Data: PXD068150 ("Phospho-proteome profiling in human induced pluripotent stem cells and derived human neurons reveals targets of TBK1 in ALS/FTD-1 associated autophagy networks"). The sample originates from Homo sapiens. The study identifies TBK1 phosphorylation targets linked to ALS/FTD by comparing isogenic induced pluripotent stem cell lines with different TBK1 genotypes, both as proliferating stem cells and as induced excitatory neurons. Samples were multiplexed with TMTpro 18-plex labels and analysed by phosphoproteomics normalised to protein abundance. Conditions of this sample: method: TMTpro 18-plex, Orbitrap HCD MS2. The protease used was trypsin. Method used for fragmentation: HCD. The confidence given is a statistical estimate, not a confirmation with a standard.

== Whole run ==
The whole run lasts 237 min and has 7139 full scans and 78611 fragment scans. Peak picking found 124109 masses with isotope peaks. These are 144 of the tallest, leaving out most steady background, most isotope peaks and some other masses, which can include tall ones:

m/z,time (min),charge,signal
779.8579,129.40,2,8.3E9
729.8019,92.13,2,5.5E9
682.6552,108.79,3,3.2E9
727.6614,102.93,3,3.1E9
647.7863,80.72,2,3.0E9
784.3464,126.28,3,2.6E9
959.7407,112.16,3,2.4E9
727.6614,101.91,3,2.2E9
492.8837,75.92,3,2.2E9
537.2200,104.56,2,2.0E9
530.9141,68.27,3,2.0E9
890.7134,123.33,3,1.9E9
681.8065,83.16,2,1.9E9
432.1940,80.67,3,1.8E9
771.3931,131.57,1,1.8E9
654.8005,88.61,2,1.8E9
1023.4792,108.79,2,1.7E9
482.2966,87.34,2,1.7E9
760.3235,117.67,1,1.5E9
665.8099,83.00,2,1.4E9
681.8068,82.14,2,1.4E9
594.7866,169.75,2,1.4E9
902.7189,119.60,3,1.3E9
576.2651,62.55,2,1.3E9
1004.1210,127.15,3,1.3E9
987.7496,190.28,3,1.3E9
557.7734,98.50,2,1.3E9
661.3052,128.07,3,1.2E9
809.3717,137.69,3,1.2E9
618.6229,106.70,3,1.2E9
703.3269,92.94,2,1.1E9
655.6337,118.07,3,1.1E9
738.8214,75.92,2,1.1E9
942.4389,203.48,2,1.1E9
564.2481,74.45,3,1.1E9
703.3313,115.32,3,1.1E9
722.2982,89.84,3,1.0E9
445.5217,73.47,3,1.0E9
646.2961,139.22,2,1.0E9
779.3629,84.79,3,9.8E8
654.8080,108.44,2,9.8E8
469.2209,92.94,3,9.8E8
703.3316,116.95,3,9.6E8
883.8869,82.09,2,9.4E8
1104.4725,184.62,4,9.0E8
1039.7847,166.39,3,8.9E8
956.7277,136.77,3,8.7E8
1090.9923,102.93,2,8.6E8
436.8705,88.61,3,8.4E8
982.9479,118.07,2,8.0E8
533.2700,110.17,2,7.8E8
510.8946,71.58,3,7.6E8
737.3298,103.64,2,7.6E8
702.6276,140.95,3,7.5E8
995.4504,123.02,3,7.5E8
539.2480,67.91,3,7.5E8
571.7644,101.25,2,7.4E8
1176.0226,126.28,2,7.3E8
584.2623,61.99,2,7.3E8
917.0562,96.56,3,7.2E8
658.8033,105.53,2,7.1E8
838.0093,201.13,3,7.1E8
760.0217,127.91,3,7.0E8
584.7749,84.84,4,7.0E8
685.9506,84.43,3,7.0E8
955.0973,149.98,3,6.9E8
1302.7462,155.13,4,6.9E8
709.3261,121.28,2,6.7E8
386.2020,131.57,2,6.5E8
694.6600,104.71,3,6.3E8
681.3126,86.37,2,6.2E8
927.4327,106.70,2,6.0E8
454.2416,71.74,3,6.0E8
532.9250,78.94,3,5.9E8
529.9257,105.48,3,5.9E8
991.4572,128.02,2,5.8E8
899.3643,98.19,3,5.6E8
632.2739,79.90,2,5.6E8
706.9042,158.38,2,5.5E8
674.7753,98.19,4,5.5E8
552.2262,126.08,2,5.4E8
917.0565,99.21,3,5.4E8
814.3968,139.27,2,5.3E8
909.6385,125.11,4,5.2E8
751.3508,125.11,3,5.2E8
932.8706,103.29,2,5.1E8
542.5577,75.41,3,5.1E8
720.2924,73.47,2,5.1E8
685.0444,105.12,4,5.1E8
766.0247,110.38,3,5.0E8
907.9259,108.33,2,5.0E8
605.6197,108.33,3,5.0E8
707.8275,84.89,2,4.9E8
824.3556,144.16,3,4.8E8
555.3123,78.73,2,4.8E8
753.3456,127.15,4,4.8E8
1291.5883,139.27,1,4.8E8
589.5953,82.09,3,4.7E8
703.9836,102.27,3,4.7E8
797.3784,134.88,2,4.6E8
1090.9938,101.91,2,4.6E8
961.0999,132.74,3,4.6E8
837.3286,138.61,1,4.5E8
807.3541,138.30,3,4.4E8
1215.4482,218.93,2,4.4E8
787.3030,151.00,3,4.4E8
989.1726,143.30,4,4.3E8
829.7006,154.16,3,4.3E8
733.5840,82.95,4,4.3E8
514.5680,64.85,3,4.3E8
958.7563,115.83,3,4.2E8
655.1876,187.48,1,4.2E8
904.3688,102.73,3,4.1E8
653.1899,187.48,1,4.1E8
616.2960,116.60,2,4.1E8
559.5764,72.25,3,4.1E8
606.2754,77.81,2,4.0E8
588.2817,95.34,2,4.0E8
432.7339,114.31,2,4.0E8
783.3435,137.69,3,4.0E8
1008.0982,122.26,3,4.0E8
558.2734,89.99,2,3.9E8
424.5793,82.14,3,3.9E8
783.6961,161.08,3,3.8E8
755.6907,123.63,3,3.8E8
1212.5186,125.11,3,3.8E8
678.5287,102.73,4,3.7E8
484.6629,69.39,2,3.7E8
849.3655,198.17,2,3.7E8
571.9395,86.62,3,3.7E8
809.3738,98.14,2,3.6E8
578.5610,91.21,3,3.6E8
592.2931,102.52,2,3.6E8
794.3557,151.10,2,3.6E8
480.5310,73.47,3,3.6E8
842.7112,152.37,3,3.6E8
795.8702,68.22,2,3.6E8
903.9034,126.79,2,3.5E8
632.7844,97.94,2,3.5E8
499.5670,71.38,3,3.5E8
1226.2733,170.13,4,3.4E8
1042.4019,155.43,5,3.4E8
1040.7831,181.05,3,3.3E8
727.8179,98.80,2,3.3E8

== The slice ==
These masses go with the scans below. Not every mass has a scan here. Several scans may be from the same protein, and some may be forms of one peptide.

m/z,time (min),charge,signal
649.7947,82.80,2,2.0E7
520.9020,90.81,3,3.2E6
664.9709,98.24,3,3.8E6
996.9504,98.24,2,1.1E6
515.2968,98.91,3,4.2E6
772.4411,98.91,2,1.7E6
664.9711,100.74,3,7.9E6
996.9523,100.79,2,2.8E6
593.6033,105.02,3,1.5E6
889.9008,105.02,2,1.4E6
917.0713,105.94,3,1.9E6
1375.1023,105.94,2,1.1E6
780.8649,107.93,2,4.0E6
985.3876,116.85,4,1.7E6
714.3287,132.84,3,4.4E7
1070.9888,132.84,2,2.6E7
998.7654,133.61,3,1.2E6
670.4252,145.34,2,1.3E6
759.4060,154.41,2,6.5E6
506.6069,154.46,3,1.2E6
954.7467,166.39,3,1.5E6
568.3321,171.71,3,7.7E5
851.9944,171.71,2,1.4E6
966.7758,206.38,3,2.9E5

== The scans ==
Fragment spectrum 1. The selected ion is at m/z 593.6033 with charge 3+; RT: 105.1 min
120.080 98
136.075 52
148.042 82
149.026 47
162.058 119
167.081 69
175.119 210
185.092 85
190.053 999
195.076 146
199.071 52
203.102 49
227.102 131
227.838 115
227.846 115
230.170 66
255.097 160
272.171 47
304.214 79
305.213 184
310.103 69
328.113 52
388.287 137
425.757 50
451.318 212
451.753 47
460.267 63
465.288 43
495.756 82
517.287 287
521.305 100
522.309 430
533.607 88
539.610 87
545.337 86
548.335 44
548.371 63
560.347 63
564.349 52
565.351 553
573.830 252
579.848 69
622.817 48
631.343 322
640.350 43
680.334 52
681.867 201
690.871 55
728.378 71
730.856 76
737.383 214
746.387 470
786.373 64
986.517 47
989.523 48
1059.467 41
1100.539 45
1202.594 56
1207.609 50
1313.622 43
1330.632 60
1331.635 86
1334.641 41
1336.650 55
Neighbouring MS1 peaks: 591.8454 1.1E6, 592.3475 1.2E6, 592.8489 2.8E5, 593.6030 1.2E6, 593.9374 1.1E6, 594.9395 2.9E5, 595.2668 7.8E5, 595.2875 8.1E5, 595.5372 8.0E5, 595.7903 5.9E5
What each peak is: y1 (451.32); y2++ (304.21); y4++ (425.76); y7++ (622.82); y8++ (680.33); y9++ (730.86); b1 (190.05); y5-H3PO4++ (460.27); y6-H3PO4++ (517.29); y7-H3PO4++ (573.83); y8-H3PO4++ (631.34); y9-H3PO4++ (681.87); y10-H3PO4++ (746.39); y10-H2O++ (786.37); b2-CH4SO (255.10); a1 (162.06); whole tag (305.21)
Peptide: (ac)-M(ox)ETDLNS(ph)QDRK(tmtpro) (almost certain)
Protein: Autophagy-related protein 13 (ATG13, O75143)

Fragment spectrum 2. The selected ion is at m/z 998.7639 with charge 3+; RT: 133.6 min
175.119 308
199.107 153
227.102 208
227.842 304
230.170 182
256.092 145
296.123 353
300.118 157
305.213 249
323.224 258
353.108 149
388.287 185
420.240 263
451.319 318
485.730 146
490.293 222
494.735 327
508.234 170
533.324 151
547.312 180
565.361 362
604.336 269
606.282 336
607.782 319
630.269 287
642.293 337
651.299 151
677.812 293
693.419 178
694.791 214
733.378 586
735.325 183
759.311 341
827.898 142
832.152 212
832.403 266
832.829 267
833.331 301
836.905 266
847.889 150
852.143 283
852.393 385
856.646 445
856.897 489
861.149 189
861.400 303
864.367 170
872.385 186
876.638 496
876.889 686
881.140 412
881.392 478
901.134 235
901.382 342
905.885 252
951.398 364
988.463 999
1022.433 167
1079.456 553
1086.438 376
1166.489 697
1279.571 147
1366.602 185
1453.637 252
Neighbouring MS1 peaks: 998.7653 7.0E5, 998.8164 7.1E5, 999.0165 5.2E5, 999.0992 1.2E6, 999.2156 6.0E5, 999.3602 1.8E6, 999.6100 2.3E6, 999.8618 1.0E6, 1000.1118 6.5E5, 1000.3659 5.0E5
What each peak is: y1 (175.12); y6 (606.28); y7 (735.33); y8 (864.37); y9 (951.40); y10 (1022.43); y11 (1079.46); y12 (1166.49); y13 (1279.57); y14 (1366.60); y15 (1453.64); b3 (490.29); b4 (547.31); b5 (604.34); b6 (733.38); b9 (1086.44); b9-H3PO4 (988.46); whole tag (305.21)
Peptide: (tmtpro)-GGAGGEAS(ph)DPESAASSLSGASEEGSASER (almost certain)
Protein: Coiled-coil domain-containing protein 106 (CCDC106, Q9BWC9)

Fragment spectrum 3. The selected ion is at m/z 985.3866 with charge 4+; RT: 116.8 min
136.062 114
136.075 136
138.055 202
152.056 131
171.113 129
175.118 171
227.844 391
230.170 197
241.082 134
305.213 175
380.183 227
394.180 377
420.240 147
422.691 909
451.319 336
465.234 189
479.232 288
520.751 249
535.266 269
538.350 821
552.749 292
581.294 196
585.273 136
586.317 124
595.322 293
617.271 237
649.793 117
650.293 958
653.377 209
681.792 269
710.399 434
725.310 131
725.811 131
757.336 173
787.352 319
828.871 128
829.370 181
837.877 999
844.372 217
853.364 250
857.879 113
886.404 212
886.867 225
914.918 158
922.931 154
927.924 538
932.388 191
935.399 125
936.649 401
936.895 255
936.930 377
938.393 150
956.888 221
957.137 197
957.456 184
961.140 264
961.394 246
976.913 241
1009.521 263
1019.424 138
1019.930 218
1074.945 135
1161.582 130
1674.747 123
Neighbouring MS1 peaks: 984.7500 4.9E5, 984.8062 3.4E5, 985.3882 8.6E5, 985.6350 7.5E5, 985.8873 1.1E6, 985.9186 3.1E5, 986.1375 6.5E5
What each peak is: y1 (451.32); y2 (538.35); y3 (653.38); y4 (710.40); y7 (1009.52); b1 (420.24); b2 (535.27); b3 (650.29); b4 (787.35); b4++ (394.18); b5 (844.37); b5++ (422.69); b6 (957.46); b6++ (479.23); b7++ (552.75); b8++ (617.27); b9++ (681.79); b10++ (725.31); b12++ (853.36); internal GL (171.11); immonium Y (136.08); whole tag (305.21); b10++ M+1 (725.81)
Peptide: (tmtpro)-DDDHGLM(ox)EESQQY(ph)C(cam)GS(ph)SEEDHGNQGN(deam)SK(tmtpro) (highly likely)
Protein: Zinc finger protein 483 (ZNF483, Q8TF39)

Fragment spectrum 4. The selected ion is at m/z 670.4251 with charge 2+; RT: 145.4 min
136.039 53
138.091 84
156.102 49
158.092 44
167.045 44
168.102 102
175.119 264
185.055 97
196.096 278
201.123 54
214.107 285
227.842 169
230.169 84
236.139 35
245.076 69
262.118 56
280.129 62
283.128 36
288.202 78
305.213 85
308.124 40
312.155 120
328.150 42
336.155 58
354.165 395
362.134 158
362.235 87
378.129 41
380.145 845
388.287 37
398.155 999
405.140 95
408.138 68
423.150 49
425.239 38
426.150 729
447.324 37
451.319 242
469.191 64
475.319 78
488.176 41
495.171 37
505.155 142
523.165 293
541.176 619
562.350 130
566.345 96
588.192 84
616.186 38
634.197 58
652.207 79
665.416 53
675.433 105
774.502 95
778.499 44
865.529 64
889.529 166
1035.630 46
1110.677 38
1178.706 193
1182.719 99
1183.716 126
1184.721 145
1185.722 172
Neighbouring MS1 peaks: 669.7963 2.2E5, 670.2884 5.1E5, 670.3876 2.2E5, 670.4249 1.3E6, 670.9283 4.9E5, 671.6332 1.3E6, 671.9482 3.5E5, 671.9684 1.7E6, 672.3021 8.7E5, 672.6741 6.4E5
What each peak is: y1 (451.32); y2 (566.35); y3 (665.42); y4 (778.50); y5 (865.53); b1 (362.24); b2 (475.32); b3 (562.35); b4 (675.43); b5 (774.50); b6 (889.53); a2 (447.32); whole tag (305.21)
Peptide: (tmtpro)-GLSLVDK(tmtpro) (highly likely)
Protein: Ribonucleoside-diphosphate reductase subunit M2 (RRM2, P31350)

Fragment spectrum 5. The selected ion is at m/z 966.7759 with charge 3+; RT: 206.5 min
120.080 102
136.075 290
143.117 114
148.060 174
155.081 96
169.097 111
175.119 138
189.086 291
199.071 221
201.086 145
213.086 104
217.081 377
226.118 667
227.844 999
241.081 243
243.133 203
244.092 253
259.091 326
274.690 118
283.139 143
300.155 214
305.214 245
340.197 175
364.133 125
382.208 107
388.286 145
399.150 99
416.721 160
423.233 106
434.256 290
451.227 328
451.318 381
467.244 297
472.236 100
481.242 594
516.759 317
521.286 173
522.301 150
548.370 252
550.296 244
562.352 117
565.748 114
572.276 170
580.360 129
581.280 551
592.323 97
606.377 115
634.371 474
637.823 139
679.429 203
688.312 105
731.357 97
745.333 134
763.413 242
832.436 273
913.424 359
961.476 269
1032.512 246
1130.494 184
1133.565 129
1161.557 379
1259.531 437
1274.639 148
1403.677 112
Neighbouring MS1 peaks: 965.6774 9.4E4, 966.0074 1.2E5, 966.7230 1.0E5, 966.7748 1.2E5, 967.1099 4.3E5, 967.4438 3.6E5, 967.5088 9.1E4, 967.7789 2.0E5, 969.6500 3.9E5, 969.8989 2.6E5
What each peak is: y1 (148.06); y3 (364.13); y6 (688.31); y7 (745.33); y9 (913.42); b1 (434.26); b2 (521.29); b3 (634.37); b4 (763.41); b7 (1130.49); b8 (1259.53); y2-H2O (259.09); b5-H3PO4 (832.44); b6-H3PO4 (961.48); b7-H3PO4 (1032.51); b8-H3PO4 (1161.56); b9-H3PO4 (1274.64); b10-H3PO4 (1403.68); a3 (606.38); internal PAG (226.12); internal GPQ (283.14); internal LEG (300.16); internal GPQV (382.21); internal PAGPQ (451.23); internal PAGPQV (550.30); whole tag (305.21)
Peptide: (tmtpro)-ESLES(ph)EAELEGLQDAPAGPQVSEE (almost certain)
Protein: Ankyrin repeat and MYND domain-containing protein 2 (ANKMY2, Q8IV38)

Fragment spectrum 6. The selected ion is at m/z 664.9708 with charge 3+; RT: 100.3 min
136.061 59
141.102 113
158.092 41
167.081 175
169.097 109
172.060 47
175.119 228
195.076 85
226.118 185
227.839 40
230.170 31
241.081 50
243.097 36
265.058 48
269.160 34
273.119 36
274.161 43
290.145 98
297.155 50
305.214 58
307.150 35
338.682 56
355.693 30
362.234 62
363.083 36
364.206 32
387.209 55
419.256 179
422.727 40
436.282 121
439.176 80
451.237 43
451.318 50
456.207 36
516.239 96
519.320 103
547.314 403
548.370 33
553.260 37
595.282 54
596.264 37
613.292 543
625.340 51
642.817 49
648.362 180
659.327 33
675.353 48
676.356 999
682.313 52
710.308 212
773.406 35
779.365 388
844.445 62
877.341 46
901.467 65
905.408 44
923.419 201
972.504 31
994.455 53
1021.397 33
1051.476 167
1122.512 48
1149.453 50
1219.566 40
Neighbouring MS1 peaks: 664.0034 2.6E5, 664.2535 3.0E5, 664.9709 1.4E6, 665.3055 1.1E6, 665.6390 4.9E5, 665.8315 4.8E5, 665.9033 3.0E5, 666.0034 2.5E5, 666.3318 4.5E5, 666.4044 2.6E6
What each peak is: y1 (175.12); y2 (290.15); y4 (516.24); y5 (613.29); y5++ (307.15); y7 (877.34); y7++ (439.18); y9 (1021.40); y11 (1149.45); b1 (362.23); b2 (419.26); b3 (547.31); b4 (676.36); b5 (773.41); b6 (844.45); b7 (901.47); b8 (972.50); y1-NH3 (158.09); y2-NH3 (273.12); y5-H2O (595.28); y5-NH3 (596.26); y6-H3PO4 (682.31); y7-H3PO4 (779.37); y9-H3PO4 (923.42); y10-H3PO4 (994.46); y11-H3PO4 (1051.48); y12-H3PO4 (1122.51); y13-H3PO4 (1219.57); b4-NH3 (659.33); a3 (519.32); a4 (648.36); internal PA-CO (141.10); internal PA (169.10); internal PAG (226.12); internal PS(ph) (265.06); internal PAGA (297.16); whole tag (305.21)
Peptide: (tmtpro)-GGQEPAGAGSPS(ph)PPEDR (almost certain)
Protein: Isoform 2 of Protocadherin-1 (PCDH1, Q08174-2)

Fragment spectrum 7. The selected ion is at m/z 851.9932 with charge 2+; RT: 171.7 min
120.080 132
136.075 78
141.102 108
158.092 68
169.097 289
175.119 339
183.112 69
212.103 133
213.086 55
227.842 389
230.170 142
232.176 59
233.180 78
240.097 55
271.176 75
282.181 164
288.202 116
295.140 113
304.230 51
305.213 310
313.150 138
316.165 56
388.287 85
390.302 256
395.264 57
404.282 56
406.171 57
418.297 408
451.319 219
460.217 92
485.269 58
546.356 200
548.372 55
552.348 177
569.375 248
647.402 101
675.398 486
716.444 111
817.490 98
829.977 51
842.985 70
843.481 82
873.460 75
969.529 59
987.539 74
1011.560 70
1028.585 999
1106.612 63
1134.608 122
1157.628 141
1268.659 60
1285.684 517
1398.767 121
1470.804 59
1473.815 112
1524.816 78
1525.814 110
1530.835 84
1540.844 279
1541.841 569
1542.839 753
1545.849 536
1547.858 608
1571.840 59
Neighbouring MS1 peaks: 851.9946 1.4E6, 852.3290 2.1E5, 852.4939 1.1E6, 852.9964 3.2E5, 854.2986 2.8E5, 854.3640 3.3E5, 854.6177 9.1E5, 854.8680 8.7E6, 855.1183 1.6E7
What each peak is: y1 (175.12); y2 (288.20); y5 (569.38); y6 (716.44); y7 (817.49); y9 (1028.59); y10 (1157.63); y11 (1285.68); b1 (418.30); b2 (546.36); b3 (675.40); b6 (987.54); b7 (1134.61); y1-NH3 (158.09); y2-NH3 (271.18); y5-NH3 (552.35); y9-NH3 (1011.56); y11-NH3 (1268.66); b6-H2O (969.53); b10-NH3 (1398.77); a1 (390.30); a3 (647.40); a7 (1106.61); p-H2O++ (842.99); p-NH3++ (843.48); internal PA-CO (141.10); internal PA (169.10); internal PN (212.10); internal PAI (282.18); internal PNT-H2O (295.14); internal PNT (313.15); internal FPA (316.17); internal PAIL (395.26); internal PNTF (460.22); immonium F (120.08); whole tag (305.21)
Peptide: (tmtpro)-IQEPNTFPAILR (almost certain)
Protein: N-acetylglucosamine-6-sulfatase (GNS, P15586)

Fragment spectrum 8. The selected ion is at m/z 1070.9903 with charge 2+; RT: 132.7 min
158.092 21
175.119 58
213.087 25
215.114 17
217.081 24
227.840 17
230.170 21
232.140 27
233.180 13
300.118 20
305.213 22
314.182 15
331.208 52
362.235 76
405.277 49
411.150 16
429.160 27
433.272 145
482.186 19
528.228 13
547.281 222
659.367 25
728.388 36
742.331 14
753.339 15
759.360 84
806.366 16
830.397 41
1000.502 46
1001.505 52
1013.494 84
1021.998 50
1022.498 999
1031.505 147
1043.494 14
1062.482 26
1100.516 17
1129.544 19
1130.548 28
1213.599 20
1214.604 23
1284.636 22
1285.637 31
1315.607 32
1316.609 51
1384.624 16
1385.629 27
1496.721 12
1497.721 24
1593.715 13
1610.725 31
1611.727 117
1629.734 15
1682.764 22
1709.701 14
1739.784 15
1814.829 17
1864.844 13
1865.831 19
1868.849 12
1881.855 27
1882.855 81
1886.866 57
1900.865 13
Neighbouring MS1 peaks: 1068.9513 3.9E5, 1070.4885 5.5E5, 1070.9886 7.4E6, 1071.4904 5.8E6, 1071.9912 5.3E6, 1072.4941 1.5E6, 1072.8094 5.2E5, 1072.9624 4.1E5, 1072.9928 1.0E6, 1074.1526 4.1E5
What each peak is: y1 (175.12); y2 (232.14); y3 (331.21); y5 (547.28); y7 (759.36); y8 (830.40); y10 (1000.50); y11 (1129.54); y13 (1315.61); b1 (362.24); b2 (433.27); b4 (659.37); y1-NH3 (158.09); y2-NH3 (215.11); y3-NH3 (314.18); y7-NH3 (742.33); y14-H3PO4 (1384.62); y16-H3PO4 (1610.73); b5-H3PO4 (728.39); b8-H3PO4 (1043.49); b9-H3PO4 (1100.52); b10-H3PO4 (1213.60); b11-H3PO4 (1284.64); b13-H3PO4 (1496.72); a2 (405.28); p-H3PO4++ (1022.00); p-NH3++ (1062.48); internal PDS (300.12); internal PDSE (429.16); internal PDSEV (528.23); whole tag (305.21); y10 M+1 (1001.51); b10-H3PO4 M+1 (1214.60); b11-H3PO4 M+1 (1285.64); y13 M+1 (1316.61)
Peptide: (tmtpro)-GAPES(ph)GEEGLAPDSEVGR (almost certain)
Protein: Transcriptional repressor RHIT (ZNF205, O95201)

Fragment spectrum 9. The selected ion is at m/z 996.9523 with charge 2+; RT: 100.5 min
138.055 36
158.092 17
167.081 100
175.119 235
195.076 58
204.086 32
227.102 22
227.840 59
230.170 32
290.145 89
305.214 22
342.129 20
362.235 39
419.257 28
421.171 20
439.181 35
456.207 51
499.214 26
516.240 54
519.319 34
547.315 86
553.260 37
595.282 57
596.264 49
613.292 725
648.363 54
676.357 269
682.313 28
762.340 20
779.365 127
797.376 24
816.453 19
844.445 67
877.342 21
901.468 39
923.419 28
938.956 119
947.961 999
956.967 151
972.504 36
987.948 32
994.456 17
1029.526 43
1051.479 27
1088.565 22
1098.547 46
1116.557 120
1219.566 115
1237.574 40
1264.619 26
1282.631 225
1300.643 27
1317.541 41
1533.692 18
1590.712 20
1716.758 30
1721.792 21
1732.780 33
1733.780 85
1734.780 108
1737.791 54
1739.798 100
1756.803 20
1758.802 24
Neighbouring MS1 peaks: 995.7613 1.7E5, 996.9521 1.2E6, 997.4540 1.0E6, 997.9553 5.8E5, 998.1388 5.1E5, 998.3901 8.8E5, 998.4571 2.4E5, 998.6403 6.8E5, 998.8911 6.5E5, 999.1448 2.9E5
Same neutral mass as scan 6, in a different charge state and at about the same time. The peaks in common include scan 6's b6, b7, b8, y1, y2, y4, y5 and y7.
What each peak is: y1 (175.12); y2 (290.15); y4 (516.24); y5 (613.29); y7 (877.34); y13 (1317.54); b1 (362.24); b2 (419.26); b3 (547.32); b4 (676.36); b6 (844.45); b7 (901.47); b8 (972.50); b9 (1029.53); b10 (1116.56); y1-NH3 (158.09); y4-NH3 (499.21); y5-H2O (595.28); y5-NH3 (596.26); y6-H3PO4 (682.31); y7-H3PO4 (779.37); y9-H3PO4 (923.42); y10-H3PO4 (994.46); y11-H3PO4 (1051.48); y13-H3PO4 (1219.57); y16-H3PO4 (1533.69); b10-H2O (1098.55); b12-H3PO4 (1282.63); a3 (519.32); a4 (648.36); a6 (816.45); a10 (1088.57); p-H3PO4++ (947.96); p-H2O++ (987.95); internal EP (227.10); internal PED (342.13); internal PPED (439.18); whole tag (305.21)
Peptide: (tmtpro)-GGQEPAGAGSPS(ph)PPEDR (almost certain)
Protein: Isoform 2 of Protocadherin-1 (PCDH1, Q08174-2)

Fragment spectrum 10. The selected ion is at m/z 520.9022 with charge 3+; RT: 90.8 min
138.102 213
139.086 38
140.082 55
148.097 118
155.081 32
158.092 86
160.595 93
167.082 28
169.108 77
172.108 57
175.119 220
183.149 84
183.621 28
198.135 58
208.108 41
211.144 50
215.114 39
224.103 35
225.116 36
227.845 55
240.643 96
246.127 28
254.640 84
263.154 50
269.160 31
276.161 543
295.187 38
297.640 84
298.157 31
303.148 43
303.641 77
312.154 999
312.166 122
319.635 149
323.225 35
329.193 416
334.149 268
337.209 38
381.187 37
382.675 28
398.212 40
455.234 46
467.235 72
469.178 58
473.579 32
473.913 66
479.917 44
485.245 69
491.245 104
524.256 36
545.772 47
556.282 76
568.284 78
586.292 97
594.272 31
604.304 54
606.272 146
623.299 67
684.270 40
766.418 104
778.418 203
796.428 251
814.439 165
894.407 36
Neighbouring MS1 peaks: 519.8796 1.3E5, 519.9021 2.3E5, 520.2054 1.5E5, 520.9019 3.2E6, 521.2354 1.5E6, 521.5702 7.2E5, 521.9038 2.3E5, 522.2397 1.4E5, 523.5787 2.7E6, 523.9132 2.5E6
What each peak is: nothing assigned
Peptide: unassigned

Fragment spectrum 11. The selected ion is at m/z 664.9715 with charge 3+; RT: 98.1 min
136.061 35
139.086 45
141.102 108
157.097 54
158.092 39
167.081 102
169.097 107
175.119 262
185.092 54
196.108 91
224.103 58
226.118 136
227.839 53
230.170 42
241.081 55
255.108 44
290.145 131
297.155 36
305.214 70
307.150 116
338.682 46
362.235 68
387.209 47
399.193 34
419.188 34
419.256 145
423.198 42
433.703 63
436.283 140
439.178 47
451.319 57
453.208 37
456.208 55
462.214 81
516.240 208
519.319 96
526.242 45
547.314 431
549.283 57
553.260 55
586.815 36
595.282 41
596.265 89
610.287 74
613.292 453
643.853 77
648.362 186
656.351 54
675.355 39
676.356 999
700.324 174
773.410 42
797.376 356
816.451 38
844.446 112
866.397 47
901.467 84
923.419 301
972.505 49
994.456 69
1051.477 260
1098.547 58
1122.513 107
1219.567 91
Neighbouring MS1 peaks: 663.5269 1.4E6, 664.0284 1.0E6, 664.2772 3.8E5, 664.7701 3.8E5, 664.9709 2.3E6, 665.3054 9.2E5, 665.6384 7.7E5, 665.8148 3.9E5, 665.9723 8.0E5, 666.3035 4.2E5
Same precursor as scan 6, but 2 min earlier. A modification may sit on another residue here, which would move the fragments between the two sites. Recurring here: that scan's b6, b7, b8, y1, y2, y4, y5 and y5++.
What each peak is: y1 (175.12); y2 (290.15); y3 (419.19); y4 (516.24); y5 (613.29); y5++ (307.15); y6 (700.32); y7 (797.38); y7++ (399.19); b1 (362.24); b2 (419.26); b3 (547.31); b4 (676.36); b5 (773.41); b6 (844.45); b7 (901.47); b8 (972.51); y1-NH3 (158.09); y5-H2O (595.28); y5-NH3 (596.27); y8-H3PO4 (866.40); y8-H3PO4++ (433.70); y9-H3PO4 (923.42); y9-H3PO4++ (462.21); y10-H3PO4 (994.46); y11-H3PO4 (1051.48); y11-H3PO4++ (526.24); y12-H3PO4 (1122.51); y13-H3PO4 (1219.57); y13-H3PO4++ (610.29); b10-H3PO4 (1098.55); a3 (519.32); a4 (648.36); a6 (816.45); internal PA-CO (141.10); internal PS-CO (157.10); internal PS-H2O (167.08); internal PA (169.10); internal PS (185.09); internal PAG (226.12); internal PAGA (297.16); internal PPED (439.18); whole tag (305.21)
Peptide: (tmtpro)-GGQEPAGAGS(ph)PSPPEDR (almost certain)
Protein: Isoform 2 of Protocadherin-1 (PCDH1, Q08174-2)

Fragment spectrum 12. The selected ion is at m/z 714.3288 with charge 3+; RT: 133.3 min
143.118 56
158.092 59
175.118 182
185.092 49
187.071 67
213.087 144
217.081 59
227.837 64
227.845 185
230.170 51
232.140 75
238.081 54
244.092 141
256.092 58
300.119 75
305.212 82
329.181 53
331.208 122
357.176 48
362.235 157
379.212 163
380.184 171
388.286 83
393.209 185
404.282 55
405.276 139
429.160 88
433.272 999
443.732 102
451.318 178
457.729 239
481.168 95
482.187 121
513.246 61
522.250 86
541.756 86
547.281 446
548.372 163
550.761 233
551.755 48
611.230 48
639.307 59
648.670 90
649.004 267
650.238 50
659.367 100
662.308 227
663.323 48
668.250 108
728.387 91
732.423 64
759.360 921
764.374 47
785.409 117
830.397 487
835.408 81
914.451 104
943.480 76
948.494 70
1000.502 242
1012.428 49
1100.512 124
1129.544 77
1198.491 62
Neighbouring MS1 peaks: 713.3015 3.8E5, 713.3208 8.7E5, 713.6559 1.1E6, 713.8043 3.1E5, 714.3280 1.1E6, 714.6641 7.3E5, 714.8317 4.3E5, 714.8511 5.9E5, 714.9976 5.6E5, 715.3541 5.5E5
The same neutral mass as scan 8, at another charge. Recurring here: scan 8's y1, y2, y3, y5, y7, y8, y10 and y11.
What each peak is: y1 (175.12); y2 (232.14); y3 (331.21); y5 (547.28); y6 (662.31); y7 (759.36); y7++ (380.18); y8 (830.40); y9 (943.48); y10 (1000.50); y11 (1129.54); b1 (362.24); b2 (433.27); b4 (659.37); b7 (1012.43); b9 (1198.49); y1-NH3 (158.09); b5-H3PO4 (728.39); b6-H3PO4 (785.41); b7-H3PO4 (914.45); b9-H3PO4 (1100.51); a2 (405.28); internal PD-CO (185.09); internal GE (187.07); internal PD (213.09); internal SE (217.08); internal PDS (300.12); internal PDSE (429.16); whole tag (305.21)
Peptide: (tmtpro)-GAPES(ph)GEEGLAPDSEVGR (almost certain)
Protein: Transcriptional repressor RHIT (ZNF205, O95201)

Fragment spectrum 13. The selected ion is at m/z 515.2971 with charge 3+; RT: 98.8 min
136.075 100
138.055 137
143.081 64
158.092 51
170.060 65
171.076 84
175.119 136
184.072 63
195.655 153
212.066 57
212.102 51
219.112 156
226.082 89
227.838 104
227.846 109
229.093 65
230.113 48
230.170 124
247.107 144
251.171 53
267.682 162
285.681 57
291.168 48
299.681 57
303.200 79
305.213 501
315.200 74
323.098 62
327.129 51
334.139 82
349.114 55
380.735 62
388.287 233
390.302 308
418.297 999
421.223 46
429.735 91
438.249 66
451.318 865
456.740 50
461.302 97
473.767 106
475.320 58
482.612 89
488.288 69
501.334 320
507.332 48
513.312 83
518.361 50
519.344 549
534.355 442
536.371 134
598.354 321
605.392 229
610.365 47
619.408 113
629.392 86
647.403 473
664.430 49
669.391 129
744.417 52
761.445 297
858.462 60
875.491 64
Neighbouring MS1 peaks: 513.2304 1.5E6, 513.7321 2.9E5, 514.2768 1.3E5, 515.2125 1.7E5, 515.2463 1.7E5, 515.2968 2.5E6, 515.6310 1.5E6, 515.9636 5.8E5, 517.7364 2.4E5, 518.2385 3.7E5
What each peak is: y1 (451.32); y2 (598.35); y2++ (299.68); y3 (669.39); b1 (418.30); b2 (519.34); b3 (647.40); b4 (761.45); b5 (875.49); y2-CH4SO (534.36); y2-CH4SO++ (267.68); y2-NH3++ (291.17); y3-CH4SO (605.39); b2-H2O (501.33); b3-H2O (629.39); b4-NH3 (744.42); b5-NH3 (858.46); a1 (390.30); a3 (619.41); internal TQ-H2O (212.10); internal NN (229.09); internal TQ (230.11); whole tag (305.21)
Peptide: (tmtpro)-ITQNNAM(ox)K(tmtpro) (almost certain)
Protein: U1 small nuclear ribonucleoprotein A (SNRPA, P09012)

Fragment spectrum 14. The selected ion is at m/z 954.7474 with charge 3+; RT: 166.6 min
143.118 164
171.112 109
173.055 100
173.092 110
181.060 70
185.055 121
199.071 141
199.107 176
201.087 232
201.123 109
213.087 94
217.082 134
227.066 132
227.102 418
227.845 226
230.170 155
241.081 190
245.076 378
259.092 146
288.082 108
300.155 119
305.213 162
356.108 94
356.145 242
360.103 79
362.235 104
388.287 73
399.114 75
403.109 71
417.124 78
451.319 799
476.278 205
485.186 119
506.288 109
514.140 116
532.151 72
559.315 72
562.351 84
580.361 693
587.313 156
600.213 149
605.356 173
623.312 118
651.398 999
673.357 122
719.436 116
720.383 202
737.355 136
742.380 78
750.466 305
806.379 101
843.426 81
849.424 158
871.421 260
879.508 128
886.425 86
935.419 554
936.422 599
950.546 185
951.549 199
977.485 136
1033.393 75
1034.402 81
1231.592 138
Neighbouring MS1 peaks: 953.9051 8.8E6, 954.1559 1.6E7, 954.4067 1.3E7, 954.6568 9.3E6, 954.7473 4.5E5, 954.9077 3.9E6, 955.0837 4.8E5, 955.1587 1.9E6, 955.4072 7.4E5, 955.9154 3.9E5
What each peak is: y5 (587.31); b2 (506.29); b3 (605.36); b4 (720.38); b5 (849.42); b6 (977.49); y8-H3PO4 (886.43); whole tag (305.21)
Peptide: (tmtpro)-NSVDEQEETVISY(ph)EST(ph)PEVSR (less likely) or (tmtpro)-NSVDEQEETVIS(ph)YEST(ph)PEVSR (less likely) or (tmtpro)-NSVDEQEETVIS(ph)YES(ph)TPEVSR (less likely) or (tmtpro)-NSVDEQEET(ph)VISYEST(ph)PEVSR (less likely)
Protein: Pleckstrin homology domain-containing family A member 5 (PLEKHA5, Q9HAU0), if the peptide is right

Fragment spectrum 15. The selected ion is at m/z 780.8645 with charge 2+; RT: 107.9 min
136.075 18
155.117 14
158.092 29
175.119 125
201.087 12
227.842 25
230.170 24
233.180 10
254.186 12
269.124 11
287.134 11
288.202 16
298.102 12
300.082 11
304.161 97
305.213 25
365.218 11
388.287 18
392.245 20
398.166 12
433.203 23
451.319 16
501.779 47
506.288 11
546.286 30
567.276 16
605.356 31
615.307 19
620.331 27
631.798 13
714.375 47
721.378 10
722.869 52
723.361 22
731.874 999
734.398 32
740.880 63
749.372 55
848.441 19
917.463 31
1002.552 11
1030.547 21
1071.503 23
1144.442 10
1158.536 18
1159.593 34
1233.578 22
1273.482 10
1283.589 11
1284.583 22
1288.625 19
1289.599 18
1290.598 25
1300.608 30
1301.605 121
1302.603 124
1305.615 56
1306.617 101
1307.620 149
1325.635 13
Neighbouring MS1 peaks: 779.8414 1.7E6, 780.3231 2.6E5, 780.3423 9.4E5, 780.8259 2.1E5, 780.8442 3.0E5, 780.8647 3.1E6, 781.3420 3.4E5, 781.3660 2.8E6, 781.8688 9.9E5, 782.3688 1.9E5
What each peak is: y1 (175.12); y2 (304.16); y3 (433.20); y4 (546.29); b1 (392.25); b3 (506.29); b4 (620.33); b5 (749.37); b6 (848.44); y1-NH3 (158.09); y2-NH3 (287.13); y5-H3PO4 (615.31); y6-H3PO4 (714.38); y6-NH3++ (398.17); y10-H3PO4 (1071.50); b7-H3PO4 (917.46); b8-H3PO4 (1030.55); b9-H3PO4 (1159.59); b10-H3PO4 (1288.63); a5 (721.38); p-H3PO4++ (731.87); whole tag (305.21)
Peptide: (tmtpro)-SGGNEVS(ph)IEER (almost certain)
Protein: WD repeat-containing protein 43 (WDR43, Q15061)

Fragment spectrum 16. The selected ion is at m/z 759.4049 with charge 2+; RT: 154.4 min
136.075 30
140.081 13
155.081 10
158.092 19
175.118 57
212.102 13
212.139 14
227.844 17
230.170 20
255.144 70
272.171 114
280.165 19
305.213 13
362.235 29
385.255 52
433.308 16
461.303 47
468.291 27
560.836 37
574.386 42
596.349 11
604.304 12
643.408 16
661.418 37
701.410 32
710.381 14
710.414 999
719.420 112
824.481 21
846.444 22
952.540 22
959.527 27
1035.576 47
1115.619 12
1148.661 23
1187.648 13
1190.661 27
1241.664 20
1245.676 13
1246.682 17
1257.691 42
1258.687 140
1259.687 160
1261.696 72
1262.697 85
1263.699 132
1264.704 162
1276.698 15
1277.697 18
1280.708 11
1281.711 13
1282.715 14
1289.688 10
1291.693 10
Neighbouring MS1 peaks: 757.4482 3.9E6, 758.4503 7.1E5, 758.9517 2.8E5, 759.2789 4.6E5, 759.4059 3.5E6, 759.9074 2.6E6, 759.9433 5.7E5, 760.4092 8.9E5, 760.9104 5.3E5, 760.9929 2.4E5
What each peak is: y1 (175.12); y2 (272.17); y3 (385.26); b1 (362.24); b2 (461.30); b3 (574.39); b4 (661.42); b5 (824.48); b6 (952.54); y1-NH3 (158.09); y2-NH3 (255.14); y4-H3PO4 (468.29); y5-H3PO4 (596.35); y7-H3PO4 (846.44); y8-H3PO4 (959.53); b4-H2O (643.41); b7-H3PO4 (1035.58); b8-H3PO4 (1148.66); a2 (433.31); p-H3PO4++ (710.41); immonium Y (136.08); whole tag (305.21)
Peptide: (tmtpro)-GVISYQT(ph)LPR (almost certain)
Protein: Pleckstrin homology domain-containing family A member 5 (PLEKHA5, Q9HAU0)

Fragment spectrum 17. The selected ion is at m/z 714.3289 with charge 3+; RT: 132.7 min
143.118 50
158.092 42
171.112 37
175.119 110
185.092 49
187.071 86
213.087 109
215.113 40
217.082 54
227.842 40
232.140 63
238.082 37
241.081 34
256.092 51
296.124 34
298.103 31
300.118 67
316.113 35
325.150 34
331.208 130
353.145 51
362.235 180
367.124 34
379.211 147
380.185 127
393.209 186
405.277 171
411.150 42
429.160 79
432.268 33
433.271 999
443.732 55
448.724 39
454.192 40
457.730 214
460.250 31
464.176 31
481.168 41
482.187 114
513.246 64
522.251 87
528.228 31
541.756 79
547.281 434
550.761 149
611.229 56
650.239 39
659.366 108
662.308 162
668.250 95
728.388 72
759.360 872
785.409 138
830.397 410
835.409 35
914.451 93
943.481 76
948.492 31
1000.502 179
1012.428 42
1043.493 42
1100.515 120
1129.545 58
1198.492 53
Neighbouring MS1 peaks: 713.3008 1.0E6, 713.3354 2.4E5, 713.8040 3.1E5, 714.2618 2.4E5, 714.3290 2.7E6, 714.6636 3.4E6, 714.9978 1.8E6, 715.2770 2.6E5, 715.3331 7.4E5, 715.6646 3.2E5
Same precursor as scan 12. The peaks in common include scan 12's y5, y6, y7, y7++, y8, y9, y10 and y11.
What each peak is: y1 (175.12); y2 (232.14); y3 (331.21); y4 (460.25); y5 (547.28); y6 (662.31); y7 (759.36); y7++ (380.19); y8 (830.40); y9 (943.48); y10 (1000.50); y11 (1129.55); b1 (362.24); b2 (433.27); b4 (659.37); b7 (1012.43); b9 (1198.49); y1-NH3 (158.09); y2-NH3 (215.11); b5-H3PO4 (728.39); b6-H3PO4 (785.41); b7-H3PO4 (914.45); b8-H3PO4 (1043.49); b9-H3PO4 (1100.52); a2 (405.28); internal GL-CO (143.12); internal GL (171.11); internal PD-CO (185.09); internal GE (187.07); internal PD (213.09); internal SE (217.08); internal GEE-H2O (298.10); internal PDS (300.12); internal GEE (316.11); internal PDSE (429.16); internal PDSEV (528.23)
Peptide: (tmtpro)-GAPES(ph)GEEGLAPDSEVGR (almost certain)
Protein: Transcriptional repressor RHIT (ZNF205, O95201)

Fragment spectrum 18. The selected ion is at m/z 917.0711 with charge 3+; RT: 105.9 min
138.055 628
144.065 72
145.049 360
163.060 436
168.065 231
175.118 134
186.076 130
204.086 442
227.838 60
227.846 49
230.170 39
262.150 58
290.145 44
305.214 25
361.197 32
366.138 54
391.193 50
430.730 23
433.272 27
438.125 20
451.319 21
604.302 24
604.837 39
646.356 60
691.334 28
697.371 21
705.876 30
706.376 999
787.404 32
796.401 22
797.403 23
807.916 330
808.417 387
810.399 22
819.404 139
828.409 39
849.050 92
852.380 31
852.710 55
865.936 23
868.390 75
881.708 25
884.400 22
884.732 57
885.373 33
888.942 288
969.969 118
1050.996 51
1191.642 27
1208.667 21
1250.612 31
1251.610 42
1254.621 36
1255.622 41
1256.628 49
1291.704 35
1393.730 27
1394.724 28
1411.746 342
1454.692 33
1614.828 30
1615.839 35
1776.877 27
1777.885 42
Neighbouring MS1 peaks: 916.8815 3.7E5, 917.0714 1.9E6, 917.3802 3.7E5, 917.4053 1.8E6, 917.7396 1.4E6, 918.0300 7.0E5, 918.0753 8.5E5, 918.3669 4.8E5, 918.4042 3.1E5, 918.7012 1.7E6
What each peak is: y1 (175.12); y2 (361.20); b2 (433.27); HexNAc fragment (138.06); HexNAc fragment (144.07); HexNAc-2H2O (168.07); HexNAc-H2O (186.08); HexNAc (204.09); HexHexNAc (366.14); Y0++ (604.84); Y1++ (706.38); Y2++ (807.92); Y3++ (888.94); Y4++ (969.97); Y5++ (1051.00); Y0 (1208.67); Y1 (1411.75); Y2 (1614.83); Y3 (1776.88); whole tag (305.21); Y2++ M+1 (808.42); Y2 M+1 (1615.84); Y3 M+1 (1777.89)
Peptide: (tmtpro)-GASN(HexNAc2Hex7)LTWR (highly likely)
Protein: N-acetylglucosamine-6-sulfatase (GNS, P15586)

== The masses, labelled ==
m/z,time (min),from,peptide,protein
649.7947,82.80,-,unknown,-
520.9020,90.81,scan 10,unknown,-
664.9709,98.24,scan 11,(tmtpro)-GGQEPAGAGS(ph)PSPPEDR,PCDH1
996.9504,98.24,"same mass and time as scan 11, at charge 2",(tmtpro)-GGQEPAGAGS(ph)PSPPEDR,PCDH1
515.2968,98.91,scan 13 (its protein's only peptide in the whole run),(tmtpro)-ITQNNAM(ox)K(tmtpro),SNRPA (rests on one peptide)
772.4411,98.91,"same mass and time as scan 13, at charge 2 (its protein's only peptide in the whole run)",(tmtpro)-ITQNNAM(ox)K(tmtpro),SNRPA (rests on one peptide)
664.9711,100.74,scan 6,(tmtpro)-GGQEPAGAGSPS(ph)PPEDR,PCDH1
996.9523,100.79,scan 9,(tmtpro)-GGQEPAGAGSPS(ph)PPEDR,PCDH1
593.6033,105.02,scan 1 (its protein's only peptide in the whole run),(ac)-M(ox)ETDLNS(ph)QDRK(tmtpro),ATG13 (rests on one peptide)
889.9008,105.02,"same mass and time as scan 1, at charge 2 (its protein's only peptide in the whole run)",(ac)-M(ox)ETDLNS(ph)QDRK(tmtpro),ATG13 (rests on one peptide)
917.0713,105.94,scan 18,(tmtpro)-GASN(HexNAc2Hex7)LTWR,GNS
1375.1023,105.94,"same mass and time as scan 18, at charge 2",(tmtpro)-GASN(HexNAc2Hex7)LTWR,GNS
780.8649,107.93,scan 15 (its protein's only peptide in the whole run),(tmtpro)-SGGNEVS(ph)IEER,WDR43 (rests on one peptide)
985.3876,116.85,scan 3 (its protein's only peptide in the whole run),(tmtpro)-DDDHGLM(ox)EESQQY(ph)C(cam)GS(ph)SEEDHGNQGN(deam)SK(tmtpro),ZNF483 (rests on one peptide)
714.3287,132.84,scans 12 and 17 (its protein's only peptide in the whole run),(tmtpro)-GAPES(ph)GEEGLAPDSEVGR,ZNF205 (rests on one peptide)
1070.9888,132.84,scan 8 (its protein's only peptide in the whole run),(tmtpro)-GAPES(ph)GEEGLAPDSEVGR,ZNF205 (rests on one peptide)
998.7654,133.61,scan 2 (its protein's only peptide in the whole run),(tmtpro)-GGAGGEAS(ph)DPESAASSLSGASEEGSASER,CCDC106 (rests on one peptide)
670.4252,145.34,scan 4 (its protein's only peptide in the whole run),(tmtpro)-GLSLVDK(tmtpro),RRM2 (rests on one peptide)
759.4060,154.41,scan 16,(tmtpro)-GVISYQT(ph)LPR,PLEKHA5
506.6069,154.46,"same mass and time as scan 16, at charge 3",(tmtpro)-GVISYQT(ph)LPR,PLEKHA5
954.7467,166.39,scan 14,(tmtpro)-NSVDEQEETVISY(ph)EST(ph)PEVSR (only a guess),"PLEKHA5, if the peptide is right"
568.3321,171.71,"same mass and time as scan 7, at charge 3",(tmtpro)-IQEPNTFPAILR,GNS
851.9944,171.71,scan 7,(tmtpro)-IQEPNTFPAILR,GNS
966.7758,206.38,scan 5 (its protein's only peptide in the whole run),(tmtpro)-ESLES(ph)EAELEGLQDAPAGPQVSEE,ANKMY2 (rests on one peptide)

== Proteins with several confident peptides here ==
- Scans 7 and 18: 2 peptides of N-acetylglucosamine-6-sulfatase (GNS, P15586). These scans cover residues 126-137 and 402-409 of its 552 residues.